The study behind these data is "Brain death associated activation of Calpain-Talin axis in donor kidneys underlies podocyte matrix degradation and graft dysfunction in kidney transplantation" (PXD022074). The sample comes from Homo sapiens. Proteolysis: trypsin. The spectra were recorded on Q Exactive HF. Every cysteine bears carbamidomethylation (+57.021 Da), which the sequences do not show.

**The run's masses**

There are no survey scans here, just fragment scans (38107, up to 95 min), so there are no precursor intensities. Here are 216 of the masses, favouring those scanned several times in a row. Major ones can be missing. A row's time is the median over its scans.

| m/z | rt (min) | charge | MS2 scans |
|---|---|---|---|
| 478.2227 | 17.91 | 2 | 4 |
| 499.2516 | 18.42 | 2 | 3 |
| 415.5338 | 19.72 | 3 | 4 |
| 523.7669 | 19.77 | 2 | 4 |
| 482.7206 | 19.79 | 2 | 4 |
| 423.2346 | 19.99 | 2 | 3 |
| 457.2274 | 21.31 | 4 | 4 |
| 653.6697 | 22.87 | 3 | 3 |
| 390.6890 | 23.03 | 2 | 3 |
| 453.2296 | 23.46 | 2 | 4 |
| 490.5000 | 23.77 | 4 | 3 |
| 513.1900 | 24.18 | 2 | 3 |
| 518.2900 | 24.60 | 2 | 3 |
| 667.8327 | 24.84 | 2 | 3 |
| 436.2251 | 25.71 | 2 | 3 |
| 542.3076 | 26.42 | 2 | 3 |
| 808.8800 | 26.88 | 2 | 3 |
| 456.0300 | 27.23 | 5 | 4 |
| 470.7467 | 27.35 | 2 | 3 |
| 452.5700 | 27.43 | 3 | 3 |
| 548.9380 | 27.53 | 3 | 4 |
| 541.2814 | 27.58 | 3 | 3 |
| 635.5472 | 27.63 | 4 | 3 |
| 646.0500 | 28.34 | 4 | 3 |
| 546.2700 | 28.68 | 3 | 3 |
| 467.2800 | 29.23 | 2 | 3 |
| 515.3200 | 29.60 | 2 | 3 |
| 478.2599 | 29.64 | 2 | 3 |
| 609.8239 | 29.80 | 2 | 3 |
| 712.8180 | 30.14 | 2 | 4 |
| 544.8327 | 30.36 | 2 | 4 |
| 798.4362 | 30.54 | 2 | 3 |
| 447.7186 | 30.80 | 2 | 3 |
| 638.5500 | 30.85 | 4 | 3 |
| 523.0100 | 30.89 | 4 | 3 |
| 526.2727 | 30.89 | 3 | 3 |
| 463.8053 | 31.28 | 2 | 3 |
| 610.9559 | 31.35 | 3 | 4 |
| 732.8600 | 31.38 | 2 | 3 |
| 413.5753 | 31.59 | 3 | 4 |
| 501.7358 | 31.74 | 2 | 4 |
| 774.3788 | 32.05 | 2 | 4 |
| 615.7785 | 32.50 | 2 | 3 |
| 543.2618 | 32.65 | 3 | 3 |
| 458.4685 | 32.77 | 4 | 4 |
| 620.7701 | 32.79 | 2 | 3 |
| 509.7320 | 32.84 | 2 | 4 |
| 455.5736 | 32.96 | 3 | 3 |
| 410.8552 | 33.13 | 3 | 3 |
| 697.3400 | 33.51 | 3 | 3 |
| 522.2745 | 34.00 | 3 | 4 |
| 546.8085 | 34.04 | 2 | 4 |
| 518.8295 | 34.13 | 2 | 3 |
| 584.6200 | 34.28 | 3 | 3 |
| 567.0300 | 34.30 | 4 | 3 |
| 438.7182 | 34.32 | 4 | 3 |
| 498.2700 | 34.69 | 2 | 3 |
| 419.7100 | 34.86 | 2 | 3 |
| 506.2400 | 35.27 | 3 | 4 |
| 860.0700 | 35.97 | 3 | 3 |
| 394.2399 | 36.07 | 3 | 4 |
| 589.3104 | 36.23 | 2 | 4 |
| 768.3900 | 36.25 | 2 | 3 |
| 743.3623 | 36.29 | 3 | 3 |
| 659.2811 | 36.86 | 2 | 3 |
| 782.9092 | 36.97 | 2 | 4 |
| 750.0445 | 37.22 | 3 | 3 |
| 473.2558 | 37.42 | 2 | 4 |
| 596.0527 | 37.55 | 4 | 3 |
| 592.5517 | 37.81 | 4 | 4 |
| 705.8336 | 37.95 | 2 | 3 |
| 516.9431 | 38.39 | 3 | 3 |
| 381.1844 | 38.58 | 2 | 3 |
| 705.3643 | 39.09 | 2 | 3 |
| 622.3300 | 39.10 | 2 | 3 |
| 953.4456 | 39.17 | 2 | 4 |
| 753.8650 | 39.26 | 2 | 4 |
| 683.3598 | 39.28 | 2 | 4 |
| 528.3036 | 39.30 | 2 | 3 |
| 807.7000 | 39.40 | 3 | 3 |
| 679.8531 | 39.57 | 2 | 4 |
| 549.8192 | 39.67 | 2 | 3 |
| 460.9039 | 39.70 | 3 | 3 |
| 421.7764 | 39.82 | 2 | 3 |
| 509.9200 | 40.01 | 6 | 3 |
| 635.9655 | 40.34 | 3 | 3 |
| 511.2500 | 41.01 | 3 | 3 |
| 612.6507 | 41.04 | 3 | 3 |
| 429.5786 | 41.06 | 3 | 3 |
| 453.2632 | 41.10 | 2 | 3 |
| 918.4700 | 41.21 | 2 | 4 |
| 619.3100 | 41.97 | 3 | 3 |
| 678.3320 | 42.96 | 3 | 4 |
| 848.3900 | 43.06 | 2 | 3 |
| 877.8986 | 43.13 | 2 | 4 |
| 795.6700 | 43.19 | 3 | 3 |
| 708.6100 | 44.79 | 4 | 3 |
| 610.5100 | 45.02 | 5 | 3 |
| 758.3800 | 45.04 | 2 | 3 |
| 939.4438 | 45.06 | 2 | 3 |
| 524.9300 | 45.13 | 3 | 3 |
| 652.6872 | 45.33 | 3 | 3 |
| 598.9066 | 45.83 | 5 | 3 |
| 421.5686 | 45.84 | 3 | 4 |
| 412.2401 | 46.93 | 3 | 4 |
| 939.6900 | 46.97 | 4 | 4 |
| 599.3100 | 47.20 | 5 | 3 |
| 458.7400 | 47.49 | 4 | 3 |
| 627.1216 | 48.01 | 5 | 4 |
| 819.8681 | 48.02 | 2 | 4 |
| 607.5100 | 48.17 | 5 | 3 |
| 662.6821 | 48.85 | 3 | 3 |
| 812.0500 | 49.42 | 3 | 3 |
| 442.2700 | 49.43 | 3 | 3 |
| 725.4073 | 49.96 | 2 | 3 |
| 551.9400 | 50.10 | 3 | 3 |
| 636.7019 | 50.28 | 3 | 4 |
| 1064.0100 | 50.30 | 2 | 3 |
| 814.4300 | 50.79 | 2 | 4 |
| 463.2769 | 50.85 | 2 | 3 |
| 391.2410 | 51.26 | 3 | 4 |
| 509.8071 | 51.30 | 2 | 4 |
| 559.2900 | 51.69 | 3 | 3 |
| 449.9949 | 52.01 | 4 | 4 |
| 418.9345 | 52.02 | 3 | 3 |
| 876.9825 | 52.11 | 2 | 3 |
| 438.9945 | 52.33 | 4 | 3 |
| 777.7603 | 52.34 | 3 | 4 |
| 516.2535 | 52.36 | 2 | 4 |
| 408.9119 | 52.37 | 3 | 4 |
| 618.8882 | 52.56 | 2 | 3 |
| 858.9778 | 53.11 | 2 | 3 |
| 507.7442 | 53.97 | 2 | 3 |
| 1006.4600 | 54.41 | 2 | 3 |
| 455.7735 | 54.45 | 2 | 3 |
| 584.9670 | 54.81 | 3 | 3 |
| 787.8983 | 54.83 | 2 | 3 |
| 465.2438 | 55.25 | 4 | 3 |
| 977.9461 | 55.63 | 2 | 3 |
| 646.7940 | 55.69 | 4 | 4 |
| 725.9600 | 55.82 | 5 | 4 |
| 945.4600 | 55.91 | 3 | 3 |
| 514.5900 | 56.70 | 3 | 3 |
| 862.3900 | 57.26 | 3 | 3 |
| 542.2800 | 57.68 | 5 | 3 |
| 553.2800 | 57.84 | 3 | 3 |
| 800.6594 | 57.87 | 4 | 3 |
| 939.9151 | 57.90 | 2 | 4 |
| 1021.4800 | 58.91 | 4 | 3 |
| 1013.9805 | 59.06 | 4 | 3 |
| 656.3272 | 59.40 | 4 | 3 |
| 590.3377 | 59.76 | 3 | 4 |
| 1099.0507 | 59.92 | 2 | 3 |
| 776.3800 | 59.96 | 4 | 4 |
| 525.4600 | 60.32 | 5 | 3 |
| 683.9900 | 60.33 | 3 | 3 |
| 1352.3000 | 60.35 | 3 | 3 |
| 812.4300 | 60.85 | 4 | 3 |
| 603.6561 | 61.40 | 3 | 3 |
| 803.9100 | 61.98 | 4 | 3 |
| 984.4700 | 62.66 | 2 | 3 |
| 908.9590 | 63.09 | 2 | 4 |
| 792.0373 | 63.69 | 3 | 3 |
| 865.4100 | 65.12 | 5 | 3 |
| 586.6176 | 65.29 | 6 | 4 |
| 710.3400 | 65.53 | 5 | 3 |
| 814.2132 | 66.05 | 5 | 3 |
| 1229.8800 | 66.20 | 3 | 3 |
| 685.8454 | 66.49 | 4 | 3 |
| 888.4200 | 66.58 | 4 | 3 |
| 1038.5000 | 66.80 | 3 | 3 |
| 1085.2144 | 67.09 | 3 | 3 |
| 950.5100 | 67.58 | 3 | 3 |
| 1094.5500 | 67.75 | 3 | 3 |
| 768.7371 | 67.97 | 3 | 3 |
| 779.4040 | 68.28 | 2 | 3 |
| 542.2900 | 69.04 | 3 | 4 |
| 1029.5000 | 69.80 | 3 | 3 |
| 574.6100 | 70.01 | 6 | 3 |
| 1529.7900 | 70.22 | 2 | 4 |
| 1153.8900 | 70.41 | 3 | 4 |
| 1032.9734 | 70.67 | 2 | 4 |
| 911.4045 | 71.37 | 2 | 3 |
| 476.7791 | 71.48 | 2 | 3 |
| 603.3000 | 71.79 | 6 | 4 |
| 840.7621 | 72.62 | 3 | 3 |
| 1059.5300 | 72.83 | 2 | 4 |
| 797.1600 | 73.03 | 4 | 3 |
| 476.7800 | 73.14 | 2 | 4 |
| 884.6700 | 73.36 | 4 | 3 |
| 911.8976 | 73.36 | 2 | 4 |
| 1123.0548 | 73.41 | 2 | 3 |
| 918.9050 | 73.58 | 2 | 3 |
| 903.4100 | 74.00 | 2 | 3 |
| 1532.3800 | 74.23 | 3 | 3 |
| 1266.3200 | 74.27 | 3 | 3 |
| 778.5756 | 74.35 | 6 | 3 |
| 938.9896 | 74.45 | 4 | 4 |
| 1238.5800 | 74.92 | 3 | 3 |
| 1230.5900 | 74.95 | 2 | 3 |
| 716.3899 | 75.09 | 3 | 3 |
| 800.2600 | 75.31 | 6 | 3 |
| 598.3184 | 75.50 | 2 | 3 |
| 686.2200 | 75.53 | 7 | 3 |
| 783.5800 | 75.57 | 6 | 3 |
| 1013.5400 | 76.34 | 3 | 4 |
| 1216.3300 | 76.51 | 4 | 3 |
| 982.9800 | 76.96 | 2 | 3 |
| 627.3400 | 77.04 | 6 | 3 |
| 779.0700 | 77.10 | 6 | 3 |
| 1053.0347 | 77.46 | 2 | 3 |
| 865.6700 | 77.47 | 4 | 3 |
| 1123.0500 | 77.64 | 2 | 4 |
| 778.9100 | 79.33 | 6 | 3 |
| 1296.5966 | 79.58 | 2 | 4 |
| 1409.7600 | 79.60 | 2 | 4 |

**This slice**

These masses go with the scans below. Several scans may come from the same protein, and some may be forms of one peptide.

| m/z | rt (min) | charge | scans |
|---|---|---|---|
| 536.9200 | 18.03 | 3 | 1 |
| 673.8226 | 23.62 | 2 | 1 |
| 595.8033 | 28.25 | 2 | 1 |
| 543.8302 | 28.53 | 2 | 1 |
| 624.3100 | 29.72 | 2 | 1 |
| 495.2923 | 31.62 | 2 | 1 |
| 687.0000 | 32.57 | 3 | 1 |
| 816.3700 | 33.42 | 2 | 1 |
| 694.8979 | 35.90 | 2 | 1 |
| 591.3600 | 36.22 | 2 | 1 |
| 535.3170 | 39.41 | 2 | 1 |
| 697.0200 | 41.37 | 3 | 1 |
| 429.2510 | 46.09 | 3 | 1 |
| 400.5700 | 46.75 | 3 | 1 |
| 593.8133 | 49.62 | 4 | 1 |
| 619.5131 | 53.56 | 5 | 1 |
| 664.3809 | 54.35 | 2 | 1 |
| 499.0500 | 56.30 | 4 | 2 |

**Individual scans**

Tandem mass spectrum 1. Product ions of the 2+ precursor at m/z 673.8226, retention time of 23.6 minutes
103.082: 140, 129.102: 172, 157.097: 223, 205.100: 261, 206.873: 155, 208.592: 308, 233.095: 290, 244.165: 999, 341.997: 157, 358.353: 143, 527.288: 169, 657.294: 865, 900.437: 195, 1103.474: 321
First choice: TMVDPNSRSDPK 90%
Assignments:
  129.102 y1-H2O
  205.100 a2
  233.095 b2
  244.165 y2
  657.294 internal PNSRSD
  900.437 y8
  1103.474 b10

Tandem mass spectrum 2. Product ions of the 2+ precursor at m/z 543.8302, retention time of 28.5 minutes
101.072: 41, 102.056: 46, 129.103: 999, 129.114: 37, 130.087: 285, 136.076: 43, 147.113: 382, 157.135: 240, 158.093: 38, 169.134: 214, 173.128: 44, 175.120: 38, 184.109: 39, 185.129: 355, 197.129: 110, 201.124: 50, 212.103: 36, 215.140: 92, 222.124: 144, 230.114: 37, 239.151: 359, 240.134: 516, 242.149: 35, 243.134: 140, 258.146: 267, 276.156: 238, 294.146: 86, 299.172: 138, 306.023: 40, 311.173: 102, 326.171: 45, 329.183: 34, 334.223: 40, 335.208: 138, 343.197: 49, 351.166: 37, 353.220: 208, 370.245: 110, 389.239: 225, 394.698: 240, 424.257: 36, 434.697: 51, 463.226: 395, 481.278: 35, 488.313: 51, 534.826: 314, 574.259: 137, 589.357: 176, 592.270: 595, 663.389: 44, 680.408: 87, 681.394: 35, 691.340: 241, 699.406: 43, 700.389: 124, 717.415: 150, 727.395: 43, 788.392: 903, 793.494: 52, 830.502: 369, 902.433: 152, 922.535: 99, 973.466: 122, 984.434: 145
First choice: QKLQTVLEK 99%
Assignments:
  101.072 a1
  102.056 Imm-E
  129.103 y1-H2O
  130.087 y1-NH3
  147.113 y1
  239.151 b2-H2O
  240.134 b2-NH3
  258.146 y2-H2O
  276.156 y2
  311.173 internal QTV-H2O
  329.183 internal QTV
  343.197 internal LQT
  353.220 b3-NH3
  370.245 b3
  389.239 y3
  481.278 b4-NH3
  488.313 y4
  534.826 p-H2O^2
  589.357 y5
  680.408 b6-H2O
  681.394 b6-NH3
  699.406 y6-H2O
  700.389 y6-NH3
  717.415 y6
  793.494 b7-H2O
  830.502 y7
  922.535 b8-H2O
Probable second peptide in the scan: IANPVEGSSGR, charge 2, m/z 543.78; its peaks: y1 175.120, b2 185.129, b3 299.172, y5 463.226, y6 592.270, y7 691.340, y8 788.392, y9 902.433, y10 973.466

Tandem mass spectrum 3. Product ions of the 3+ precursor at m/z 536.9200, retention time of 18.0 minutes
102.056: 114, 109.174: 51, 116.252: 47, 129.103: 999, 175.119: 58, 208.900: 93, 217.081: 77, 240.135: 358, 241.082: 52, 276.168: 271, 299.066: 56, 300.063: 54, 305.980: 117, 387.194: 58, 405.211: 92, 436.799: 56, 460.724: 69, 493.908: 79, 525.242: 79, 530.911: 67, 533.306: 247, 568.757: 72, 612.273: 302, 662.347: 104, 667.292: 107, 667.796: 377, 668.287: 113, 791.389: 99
First choice: EKQSSEEEEKETR 90%
Assignments:
  102.056 a1
  175.119 y1
  217.081 internal SE
  240.135 b2-H2O
  276.168 y2
  387.194 y3-H2O
  405.211 y3
  460.724 y7^2
  525.242 y8^2
  530.911 p-H2O^3
  533.306 y4
  568.757 y9^2
  612.273 y10^2
  662.347 y5
  667.292 b11^2
  667.796 y11-NH3^2
  791.389 y6

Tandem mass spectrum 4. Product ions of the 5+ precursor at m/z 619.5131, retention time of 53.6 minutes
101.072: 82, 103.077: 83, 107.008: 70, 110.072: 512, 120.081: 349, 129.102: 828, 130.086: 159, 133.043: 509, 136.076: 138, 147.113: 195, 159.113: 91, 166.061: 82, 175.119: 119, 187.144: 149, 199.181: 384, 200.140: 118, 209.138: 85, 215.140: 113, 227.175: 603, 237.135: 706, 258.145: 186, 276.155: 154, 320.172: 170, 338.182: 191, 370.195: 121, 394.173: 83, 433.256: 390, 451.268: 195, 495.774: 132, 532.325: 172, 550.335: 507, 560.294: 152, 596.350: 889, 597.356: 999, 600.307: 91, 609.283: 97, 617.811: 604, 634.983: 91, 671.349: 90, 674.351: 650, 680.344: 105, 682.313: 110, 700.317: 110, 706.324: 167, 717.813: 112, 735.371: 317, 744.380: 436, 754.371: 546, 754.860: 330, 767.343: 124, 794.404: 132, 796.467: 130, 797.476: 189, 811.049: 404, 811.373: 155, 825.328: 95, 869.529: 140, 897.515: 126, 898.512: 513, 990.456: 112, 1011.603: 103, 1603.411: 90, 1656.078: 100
First choice: VHTIVISVQHDEEVCLDEMRDALKEK 99%
Assignments:
  101.072 Imm-Q
  110.072 Imm-H
  129.102 y1-H2O
  130.086 y1-NH3
  133.043 Imm-C(cam)
  147.113 y1
  187.144 internal TI-CO
  209.138 a2
  215.140 internal TI
  237.135 b2
  258.145 y2-H2O
  276.155 y2
  320.172 b3-H2O
  338.182 b3
  433.256 b4-H2O
  451.268 b4
  495.774 y8^2
  532.325 b5-H2O
  550.335 b5
  560.294 y9^2
  617.811 y10^2
  671.349 b12-NH3^2
  674.351 y11^2
  706.324 y17^3
  735.371 b13-H2O^2
  744.380 b13^2
  754.371 y12^2
  811.049 y20^3
  990.456 y16^2

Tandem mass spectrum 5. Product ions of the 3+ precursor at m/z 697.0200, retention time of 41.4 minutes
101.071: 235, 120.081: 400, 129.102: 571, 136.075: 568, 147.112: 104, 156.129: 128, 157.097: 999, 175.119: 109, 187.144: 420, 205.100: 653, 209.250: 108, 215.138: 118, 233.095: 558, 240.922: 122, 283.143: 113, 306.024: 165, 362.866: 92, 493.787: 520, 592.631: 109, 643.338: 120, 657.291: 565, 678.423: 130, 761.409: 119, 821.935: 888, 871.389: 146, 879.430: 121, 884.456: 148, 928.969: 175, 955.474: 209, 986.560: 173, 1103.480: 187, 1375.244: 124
Compared with scan 1, this peptide measures about 742.41 Da heavier. The peaks in common include that scan's b2 and b10. Shifted by that mass: that scan's y2 to 986.560 (y8 here).
First choice: TMVDPNSRSDPKLQELMK 90%
Assignments:
  101.071 Imm-Q
  129.102 y1-H2O
  147.112 y1
  205.100 a2
  233.095 b2
  493.787 y8^2
  657.291 internal PNSRSD
  761.409 y6
  821.935 y14^2
  879.430 y15^2
  928.969 y16^2
  986.560 y8
  1103.480 b10

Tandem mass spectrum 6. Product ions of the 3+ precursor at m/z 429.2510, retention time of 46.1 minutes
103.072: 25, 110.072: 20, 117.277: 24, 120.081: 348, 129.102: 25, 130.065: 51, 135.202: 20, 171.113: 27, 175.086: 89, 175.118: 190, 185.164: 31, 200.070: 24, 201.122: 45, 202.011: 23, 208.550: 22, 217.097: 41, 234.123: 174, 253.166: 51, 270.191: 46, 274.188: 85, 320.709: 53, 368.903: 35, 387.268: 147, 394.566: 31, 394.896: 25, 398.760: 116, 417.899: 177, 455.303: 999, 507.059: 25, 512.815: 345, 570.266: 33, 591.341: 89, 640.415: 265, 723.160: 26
First choice: NFDLRPGVIVR 99%
Assignments:
  120.081 Imm-F
  175.118 y1
  234.123 a2
  270.191 internal LR
  274.188 y2
  320.709 y6^2
  387.268 y3
  398.760 y7^2
  455.303 y8^2
  512.815 y9^2
  640.415 y6

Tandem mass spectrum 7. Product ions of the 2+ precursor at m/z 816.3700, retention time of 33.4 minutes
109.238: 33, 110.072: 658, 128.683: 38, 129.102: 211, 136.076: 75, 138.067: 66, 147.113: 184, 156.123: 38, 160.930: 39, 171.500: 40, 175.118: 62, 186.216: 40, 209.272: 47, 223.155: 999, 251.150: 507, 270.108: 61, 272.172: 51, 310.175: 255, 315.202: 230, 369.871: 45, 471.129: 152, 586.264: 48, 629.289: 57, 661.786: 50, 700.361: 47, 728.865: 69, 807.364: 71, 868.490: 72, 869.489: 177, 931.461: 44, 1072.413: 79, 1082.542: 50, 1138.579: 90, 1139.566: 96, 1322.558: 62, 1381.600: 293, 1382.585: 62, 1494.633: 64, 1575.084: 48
First choice: HIGYDDSSKGFDYK 90%
Assignments:
  110.072 Imm-H
  129.102 y1-H2O
  136.076 Imm-Y
  147.113 y1
  223.155 a2
  251.150 b2
  310.175 y2
  586.264 b5
  629.289 y5
  661.786 b12^2
  807.364 p-H2O^2
  931.461 y8
  1322.558 b12
  1381.600 y12

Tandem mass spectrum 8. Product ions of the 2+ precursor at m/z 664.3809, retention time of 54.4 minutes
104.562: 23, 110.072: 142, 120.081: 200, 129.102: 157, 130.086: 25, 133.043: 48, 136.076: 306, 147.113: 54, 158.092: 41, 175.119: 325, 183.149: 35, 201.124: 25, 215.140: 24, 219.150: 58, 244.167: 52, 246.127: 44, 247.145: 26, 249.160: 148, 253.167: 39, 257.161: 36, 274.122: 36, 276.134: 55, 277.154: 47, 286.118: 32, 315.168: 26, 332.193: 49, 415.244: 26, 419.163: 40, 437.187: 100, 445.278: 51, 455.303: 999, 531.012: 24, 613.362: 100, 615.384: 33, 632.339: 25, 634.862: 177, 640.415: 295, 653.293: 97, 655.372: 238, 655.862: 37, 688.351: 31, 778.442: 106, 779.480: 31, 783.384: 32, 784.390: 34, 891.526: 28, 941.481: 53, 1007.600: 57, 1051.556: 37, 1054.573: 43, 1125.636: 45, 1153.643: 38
Against scan 6, this peptide measures about 42.02 Da heavier. The peaks in common include that scan's y1, y6 and y8^2.
First choice: [Acetyl]-NFDLRPGVIVR 80%
Assignments:
  120.081 Imm-F
  158.092 y1-NH3
  175.119 y1
  257.161 y2-NH3
  276.134 a2
  286.118 b2-H2O
  419.163 b3
  455.303 y8^2
  640.415 y6
  655.372 p-H2O^2
  655.862 p-NH3^2
  688.351 b5
  779.480 y7-NH3
  941.481 b8
  1007.600 y9-NH3
  1054.573 b9
  1153.643 b10

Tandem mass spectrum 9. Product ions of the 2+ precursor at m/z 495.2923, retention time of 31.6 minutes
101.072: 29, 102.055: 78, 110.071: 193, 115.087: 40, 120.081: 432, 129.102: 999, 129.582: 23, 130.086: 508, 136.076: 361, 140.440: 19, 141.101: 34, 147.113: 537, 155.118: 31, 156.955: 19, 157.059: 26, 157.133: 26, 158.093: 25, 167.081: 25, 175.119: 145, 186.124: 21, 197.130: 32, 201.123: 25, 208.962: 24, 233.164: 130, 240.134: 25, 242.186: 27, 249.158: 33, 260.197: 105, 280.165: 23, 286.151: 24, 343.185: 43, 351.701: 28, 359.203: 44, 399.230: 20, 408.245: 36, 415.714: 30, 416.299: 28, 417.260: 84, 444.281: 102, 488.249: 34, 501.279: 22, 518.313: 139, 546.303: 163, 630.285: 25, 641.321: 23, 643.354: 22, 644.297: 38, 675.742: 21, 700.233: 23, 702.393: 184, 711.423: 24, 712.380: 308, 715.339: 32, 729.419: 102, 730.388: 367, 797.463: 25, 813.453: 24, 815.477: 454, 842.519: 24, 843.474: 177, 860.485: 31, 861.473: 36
First choice: FIREPSLK 99%
Assignments:
  102.055 Imm-E
  120.081 Imm-F
  129.102 y1-H2O
  130.086 y1-NH3
  147.113 y1
  201.123 internal SL
  233.164 a2
  242.186 y2-H2O
  260.197 y2
  286.151 internal RE
  417.260 b3
  444.281 y4
  546.303 b4
  643.354 b5
  702.393 a6
  712.380 b6-H2O
  729.419 y6
  730.388 b6
  815.477 a7
  843.474 b7

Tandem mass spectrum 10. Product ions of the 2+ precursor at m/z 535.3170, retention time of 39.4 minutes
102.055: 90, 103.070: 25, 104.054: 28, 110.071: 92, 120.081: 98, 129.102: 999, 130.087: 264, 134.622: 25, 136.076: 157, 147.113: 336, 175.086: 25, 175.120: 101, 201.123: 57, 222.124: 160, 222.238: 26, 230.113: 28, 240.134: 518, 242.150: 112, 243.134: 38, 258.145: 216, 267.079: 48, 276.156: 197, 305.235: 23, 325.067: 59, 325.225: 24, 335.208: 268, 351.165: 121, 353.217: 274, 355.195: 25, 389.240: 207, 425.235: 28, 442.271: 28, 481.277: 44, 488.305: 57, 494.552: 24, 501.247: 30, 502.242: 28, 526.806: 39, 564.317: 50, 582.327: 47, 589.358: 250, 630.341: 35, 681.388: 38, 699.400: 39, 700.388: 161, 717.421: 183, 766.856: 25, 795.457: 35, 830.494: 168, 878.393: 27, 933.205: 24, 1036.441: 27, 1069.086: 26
Compared with scan 2, the neutral mass is about 17.03 Da lighter. Shared peaks include scan 2's y1, y2, y3, y4, y5, y6 and y7. Shifted by that mass: that scan's b3 to 353.217.
First choice: [Gln->pyro-Glu]-QKLQTVLEK 99%
Assignments:
  102.055 Imm-E
  129.102 y1-H2O
  130.087 y1-NH3
  147.113 y1
  201.123 internal TV
  222.124 b2-H2O
  230.113 internal QT
  240.134 b2
  242.150 internal LQ
  243.134 internal LE
  258.145 y2-H2O
  276.156 y2
  325.225 a3
  335.208 b3-H2O
  353.217 b3
  389.240 y3
  481.277 b4
  488.305 y4
  526.806 p-NH3^2
  564.317 b5-H2O
  582.327 b5
  589.358 y5
  681.388 b6
  699.400 y6-H2O
  700.388 y6-NH3
  717.421 y6
  830.494 y7

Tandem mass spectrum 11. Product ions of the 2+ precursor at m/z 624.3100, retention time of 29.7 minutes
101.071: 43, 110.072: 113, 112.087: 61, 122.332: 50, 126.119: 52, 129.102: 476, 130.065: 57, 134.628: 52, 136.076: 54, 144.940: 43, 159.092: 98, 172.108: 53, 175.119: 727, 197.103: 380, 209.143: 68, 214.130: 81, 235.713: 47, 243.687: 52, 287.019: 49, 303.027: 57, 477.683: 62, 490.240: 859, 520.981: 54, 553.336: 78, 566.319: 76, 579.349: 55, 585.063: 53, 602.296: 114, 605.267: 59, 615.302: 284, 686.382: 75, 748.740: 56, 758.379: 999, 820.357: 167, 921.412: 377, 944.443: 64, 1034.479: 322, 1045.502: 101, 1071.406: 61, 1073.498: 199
First choice: GRLTSQDWER 99%
Assignments:
  101.071 Imm-Q
  112.087 Imm-R-NH3
  159.092 Imm-W
  175.119 y1
  197.103 b2-NH3
  214.130 b2
  490.240 y3
  605.267 y4
  615.302 p-H2O^2
  758.379 b7
  820.357 y6
  921.412 y7
  1034.479 y8
  1045.502 a9
  1073.498 b9

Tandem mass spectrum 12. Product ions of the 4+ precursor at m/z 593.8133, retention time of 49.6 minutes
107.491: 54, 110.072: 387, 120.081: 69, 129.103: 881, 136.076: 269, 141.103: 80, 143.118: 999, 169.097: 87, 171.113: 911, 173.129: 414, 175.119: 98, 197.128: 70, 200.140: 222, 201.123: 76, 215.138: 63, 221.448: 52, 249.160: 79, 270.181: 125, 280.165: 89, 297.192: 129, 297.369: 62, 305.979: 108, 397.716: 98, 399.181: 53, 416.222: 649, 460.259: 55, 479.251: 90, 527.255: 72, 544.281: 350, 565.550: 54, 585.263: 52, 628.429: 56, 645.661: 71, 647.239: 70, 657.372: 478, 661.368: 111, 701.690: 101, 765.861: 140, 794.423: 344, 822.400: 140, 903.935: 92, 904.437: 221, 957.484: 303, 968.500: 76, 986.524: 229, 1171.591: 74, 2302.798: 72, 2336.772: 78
First choice: AVVPAKYLDEDTIYHLQPSGR 99%
Assignments:
  110.072 Imm-H
  136.076 Imm-Y
  141.103 internal PA-CO
  143.118 a2
  169.097 internal PA
  171.113 b2
  175.119 y1
  197.128 internal VP
  200.140 internal AK
  215.138 internal TI
  270.181 b3
  297.192 internal PAK
  397.716 y7^2
  416.222 y4
  479.251 y8^2
  527.255 y5-NH3
  544.281 y5
  645.661 y16^3
  657.372 y6
  701.690 y18^3
  765.861 y13^2
  794.423 y7
  822.400 y14^2
  903.935 y15^2
  957.484 y8

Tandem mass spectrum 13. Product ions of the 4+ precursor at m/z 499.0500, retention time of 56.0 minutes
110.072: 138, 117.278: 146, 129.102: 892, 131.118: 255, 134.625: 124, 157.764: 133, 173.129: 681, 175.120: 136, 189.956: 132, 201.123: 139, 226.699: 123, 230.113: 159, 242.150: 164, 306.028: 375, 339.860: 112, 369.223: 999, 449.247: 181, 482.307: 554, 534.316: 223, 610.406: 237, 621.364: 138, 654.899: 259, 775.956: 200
First choice: LQTVLEKINETLKLPPR picked at isotope +1 95%
Assignments:
  173.129 internal TV-CO
  175.120 y1
  201.123 internal TV
  230.113 internal QT
  242.150 b2
  369.223 y3
  482.307 y4
  534.316 y9^2
  610.406 y5
  654.899 y11^2
  775.956 y13^2

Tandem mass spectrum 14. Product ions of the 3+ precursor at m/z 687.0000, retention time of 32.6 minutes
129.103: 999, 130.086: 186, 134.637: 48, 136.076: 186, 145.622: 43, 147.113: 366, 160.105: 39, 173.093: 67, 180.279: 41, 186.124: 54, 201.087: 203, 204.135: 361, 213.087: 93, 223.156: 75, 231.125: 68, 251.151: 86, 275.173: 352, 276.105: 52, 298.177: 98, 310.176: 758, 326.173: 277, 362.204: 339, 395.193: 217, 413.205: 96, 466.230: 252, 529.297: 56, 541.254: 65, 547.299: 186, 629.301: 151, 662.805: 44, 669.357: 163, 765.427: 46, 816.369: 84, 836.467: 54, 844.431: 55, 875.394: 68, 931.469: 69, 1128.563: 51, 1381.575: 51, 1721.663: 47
Compared with scan 7, this peptide measures about 427.25 Da heavier. Shared peaks include scan 7's y1, y2, y5, y8 and y12. Shifted by that mass, divided by the ion's charge: scan 7's b12^2 to 875.394 (b16^2 here).
First choice: EAVKHIGYDDSSKGFDYK 90%
Assignments:
  129.103 y1-H2O
  130.086 y1-NH3
  136.076 Imm-Y
  147.113 y1
  173.093 a2
  186.124 internal KG
  201.087 b2
  223.156 internal HI-CO
  251.151 internal HI
  310.176 y2
  466.230 y8^2
  547.299 b5-H2O
  629.301 y5
  816.369 y14^2
  844.431 y7
  875.394 b16^2
  931.469 y8
  1381.575 y12

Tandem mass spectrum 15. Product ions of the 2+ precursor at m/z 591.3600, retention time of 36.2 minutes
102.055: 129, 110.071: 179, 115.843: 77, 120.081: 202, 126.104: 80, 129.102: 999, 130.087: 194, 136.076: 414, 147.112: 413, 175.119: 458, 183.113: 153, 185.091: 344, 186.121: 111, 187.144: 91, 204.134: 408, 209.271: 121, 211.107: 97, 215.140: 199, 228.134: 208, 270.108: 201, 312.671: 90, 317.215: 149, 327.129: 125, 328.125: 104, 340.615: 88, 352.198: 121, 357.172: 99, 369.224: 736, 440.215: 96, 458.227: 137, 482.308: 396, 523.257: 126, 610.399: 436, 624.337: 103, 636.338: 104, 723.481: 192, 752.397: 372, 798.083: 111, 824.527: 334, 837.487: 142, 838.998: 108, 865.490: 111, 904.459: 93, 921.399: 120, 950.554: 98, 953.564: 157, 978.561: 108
First choice: INETLKLPPR picked at isotope +1 99%
Assignments:
  102.055 Imm-E
  175.119 y1
  211.107 b2-NH3
  228.134 b2
  352.198 y3-NH3
  357.172 b3
  369.224 y3
  440.215 b4-H2O
  458.227 b4
  482.308 y4
  610.399 y5
  723.481 y6
  824.527 y7
  953.564 y8

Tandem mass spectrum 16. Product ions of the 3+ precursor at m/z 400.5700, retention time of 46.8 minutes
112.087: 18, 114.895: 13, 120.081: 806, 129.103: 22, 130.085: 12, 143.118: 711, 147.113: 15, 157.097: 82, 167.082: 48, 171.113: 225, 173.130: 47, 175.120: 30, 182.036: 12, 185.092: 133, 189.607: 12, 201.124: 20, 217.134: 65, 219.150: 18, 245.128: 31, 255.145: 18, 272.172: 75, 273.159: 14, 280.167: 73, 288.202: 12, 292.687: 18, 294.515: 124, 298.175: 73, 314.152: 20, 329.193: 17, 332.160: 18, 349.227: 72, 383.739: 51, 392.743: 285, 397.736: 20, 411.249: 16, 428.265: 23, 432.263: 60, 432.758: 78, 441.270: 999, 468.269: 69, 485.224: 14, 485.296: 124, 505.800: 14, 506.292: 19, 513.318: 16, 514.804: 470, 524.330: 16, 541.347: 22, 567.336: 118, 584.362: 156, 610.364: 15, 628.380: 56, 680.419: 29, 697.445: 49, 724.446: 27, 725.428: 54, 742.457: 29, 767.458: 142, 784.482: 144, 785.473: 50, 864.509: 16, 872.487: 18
First choice: LSSQSVIGRPR 60%; or LSSQSIVGRPR 30%
Assignments (first sequence):
  112.087 Imm-R-NH3
  173.130 a2
  175.120 y1
  201.124 b2
  255.145 y2-NH3
  272.172 y2
  349.227 y6^2
  383.739 y7-H2O^2
  392.743 y7^2
  411.249 y3-NH3
  468.269 y4-NH3
  485.296 y4
  680.419 y6-NH3
  697.445 y6
  767.458 y7-NH3
  784.482 y7

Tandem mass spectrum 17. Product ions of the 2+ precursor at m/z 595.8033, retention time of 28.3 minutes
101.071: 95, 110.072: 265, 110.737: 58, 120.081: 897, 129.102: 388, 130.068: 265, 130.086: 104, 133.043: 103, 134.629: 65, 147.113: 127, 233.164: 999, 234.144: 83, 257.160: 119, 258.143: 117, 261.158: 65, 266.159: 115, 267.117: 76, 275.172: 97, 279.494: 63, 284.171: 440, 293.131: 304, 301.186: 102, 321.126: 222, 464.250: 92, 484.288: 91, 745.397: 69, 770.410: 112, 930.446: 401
First choice: FICGTQSIHK 99%
Assignments:
  101.071 Imm-Q
  110.072 Imm-H
  120.081 Imm-F
  129.102 y1-H2O
  130.086 y1-NH3
  133.043 Imm-C(cam)
  147.113 y1
  233.164 a2
  261.158 b2
  266.159 y2-H2O
  284.171 y2
  484.288 y4
  770.410 y7
  930.446 y8

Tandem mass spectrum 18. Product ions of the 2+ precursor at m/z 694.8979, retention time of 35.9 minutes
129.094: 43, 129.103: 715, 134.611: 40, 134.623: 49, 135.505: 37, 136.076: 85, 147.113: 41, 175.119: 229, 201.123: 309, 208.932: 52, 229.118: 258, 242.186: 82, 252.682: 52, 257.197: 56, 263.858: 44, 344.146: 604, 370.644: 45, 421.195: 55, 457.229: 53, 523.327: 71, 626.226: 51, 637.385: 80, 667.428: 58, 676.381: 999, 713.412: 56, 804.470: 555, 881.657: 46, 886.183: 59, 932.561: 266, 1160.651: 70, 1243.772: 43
First choice: DLDLKKPIYQR 99%
Assignments:
  136.076 Imm-Y
  175.119 y1
  201.123 a2
  229.118 b2
  242.186 internal LK
  257.197 internal KK
  344.146 b3
  457.229 b4
  523.327 y8^2
  637.385 y10^2
  676.381 y5
  713.412 b6
  804.470 y6
  932.561 y7

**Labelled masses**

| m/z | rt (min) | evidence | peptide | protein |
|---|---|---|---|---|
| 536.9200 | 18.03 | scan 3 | EKQSSEEEEKETR | SLC39A7 |
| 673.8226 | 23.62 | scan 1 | TMVDPNSRSDPK | PARVA |
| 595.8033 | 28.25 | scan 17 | FICGTQSIHK | GCAT |
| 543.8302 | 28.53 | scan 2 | QKLQTVLEK | PARVA |
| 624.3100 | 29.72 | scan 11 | GRLTSQDWER | ALG2 |
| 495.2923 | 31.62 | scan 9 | FIREPSLK | ALG2 |
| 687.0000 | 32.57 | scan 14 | EAVKHIGYDDSSKGFDYK | MAT2A |
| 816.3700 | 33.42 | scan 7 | HIGYDDSSKGFDYK | MAT2A |
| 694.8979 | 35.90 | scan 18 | DLDLKKPIYQR | MAT2A |
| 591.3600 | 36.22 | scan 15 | INETLKLPPR picked at isotope +1 | PARVA |
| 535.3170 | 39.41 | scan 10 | [Gln->pyro-Glu]-QKLQTVLEK | PARVA |
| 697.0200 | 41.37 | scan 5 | TMVDPNSRSDPKLQELMK | PARVA |
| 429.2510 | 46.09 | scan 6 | NFDLRPGVIVR | MAT2A (or a close relative) |
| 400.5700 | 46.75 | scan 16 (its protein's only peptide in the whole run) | LSSQSVIGRPR (uncertain) | KRT12 (or a close relative), a contaminant, if the peptide is right (rests on one peptide) |
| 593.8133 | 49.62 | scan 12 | AVVPAKYLDEDTIYHLQPSGR | MAT2A |
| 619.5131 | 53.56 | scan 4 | VHTIVISVQHDEEVCLDEMRDALKEK | MAT2A |
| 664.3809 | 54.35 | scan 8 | [Acetyl]-NFDLRPGVIVR (uncertain) | MAT2A (or a close relative), if the peptide is right |
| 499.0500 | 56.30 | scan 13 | LQTVLEKINETLKLPPR picked at isotope +1 | PARVA |

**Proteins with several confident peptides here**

- Scans 1, 2, 5, 10, 13 and 15: 5 peptides of Alpha-parvin (PARVA, Q9NVD7). These scans cover residues 82-99 and 155-173 of its 372 residues.
- Scans 4, 6, 7, 12, 14 and 18: 6 peptides of S-adenosylmethionine synthase isoform type-2 (MAT2A, P31153). These scans cover residues 85-102, 200-225, 229-249 and 352-373 of its 395 residues. 1 of the peptides could also come from a close relative. Scan 8 may belong here too.
- Scans 9 and 11: 2 peptides of Alpha-1,3/1,6-mannosyltransferase ALG2 (ALG2, Q9H553). These scans cover residues 252-261 and 376-383 of its 416 residues.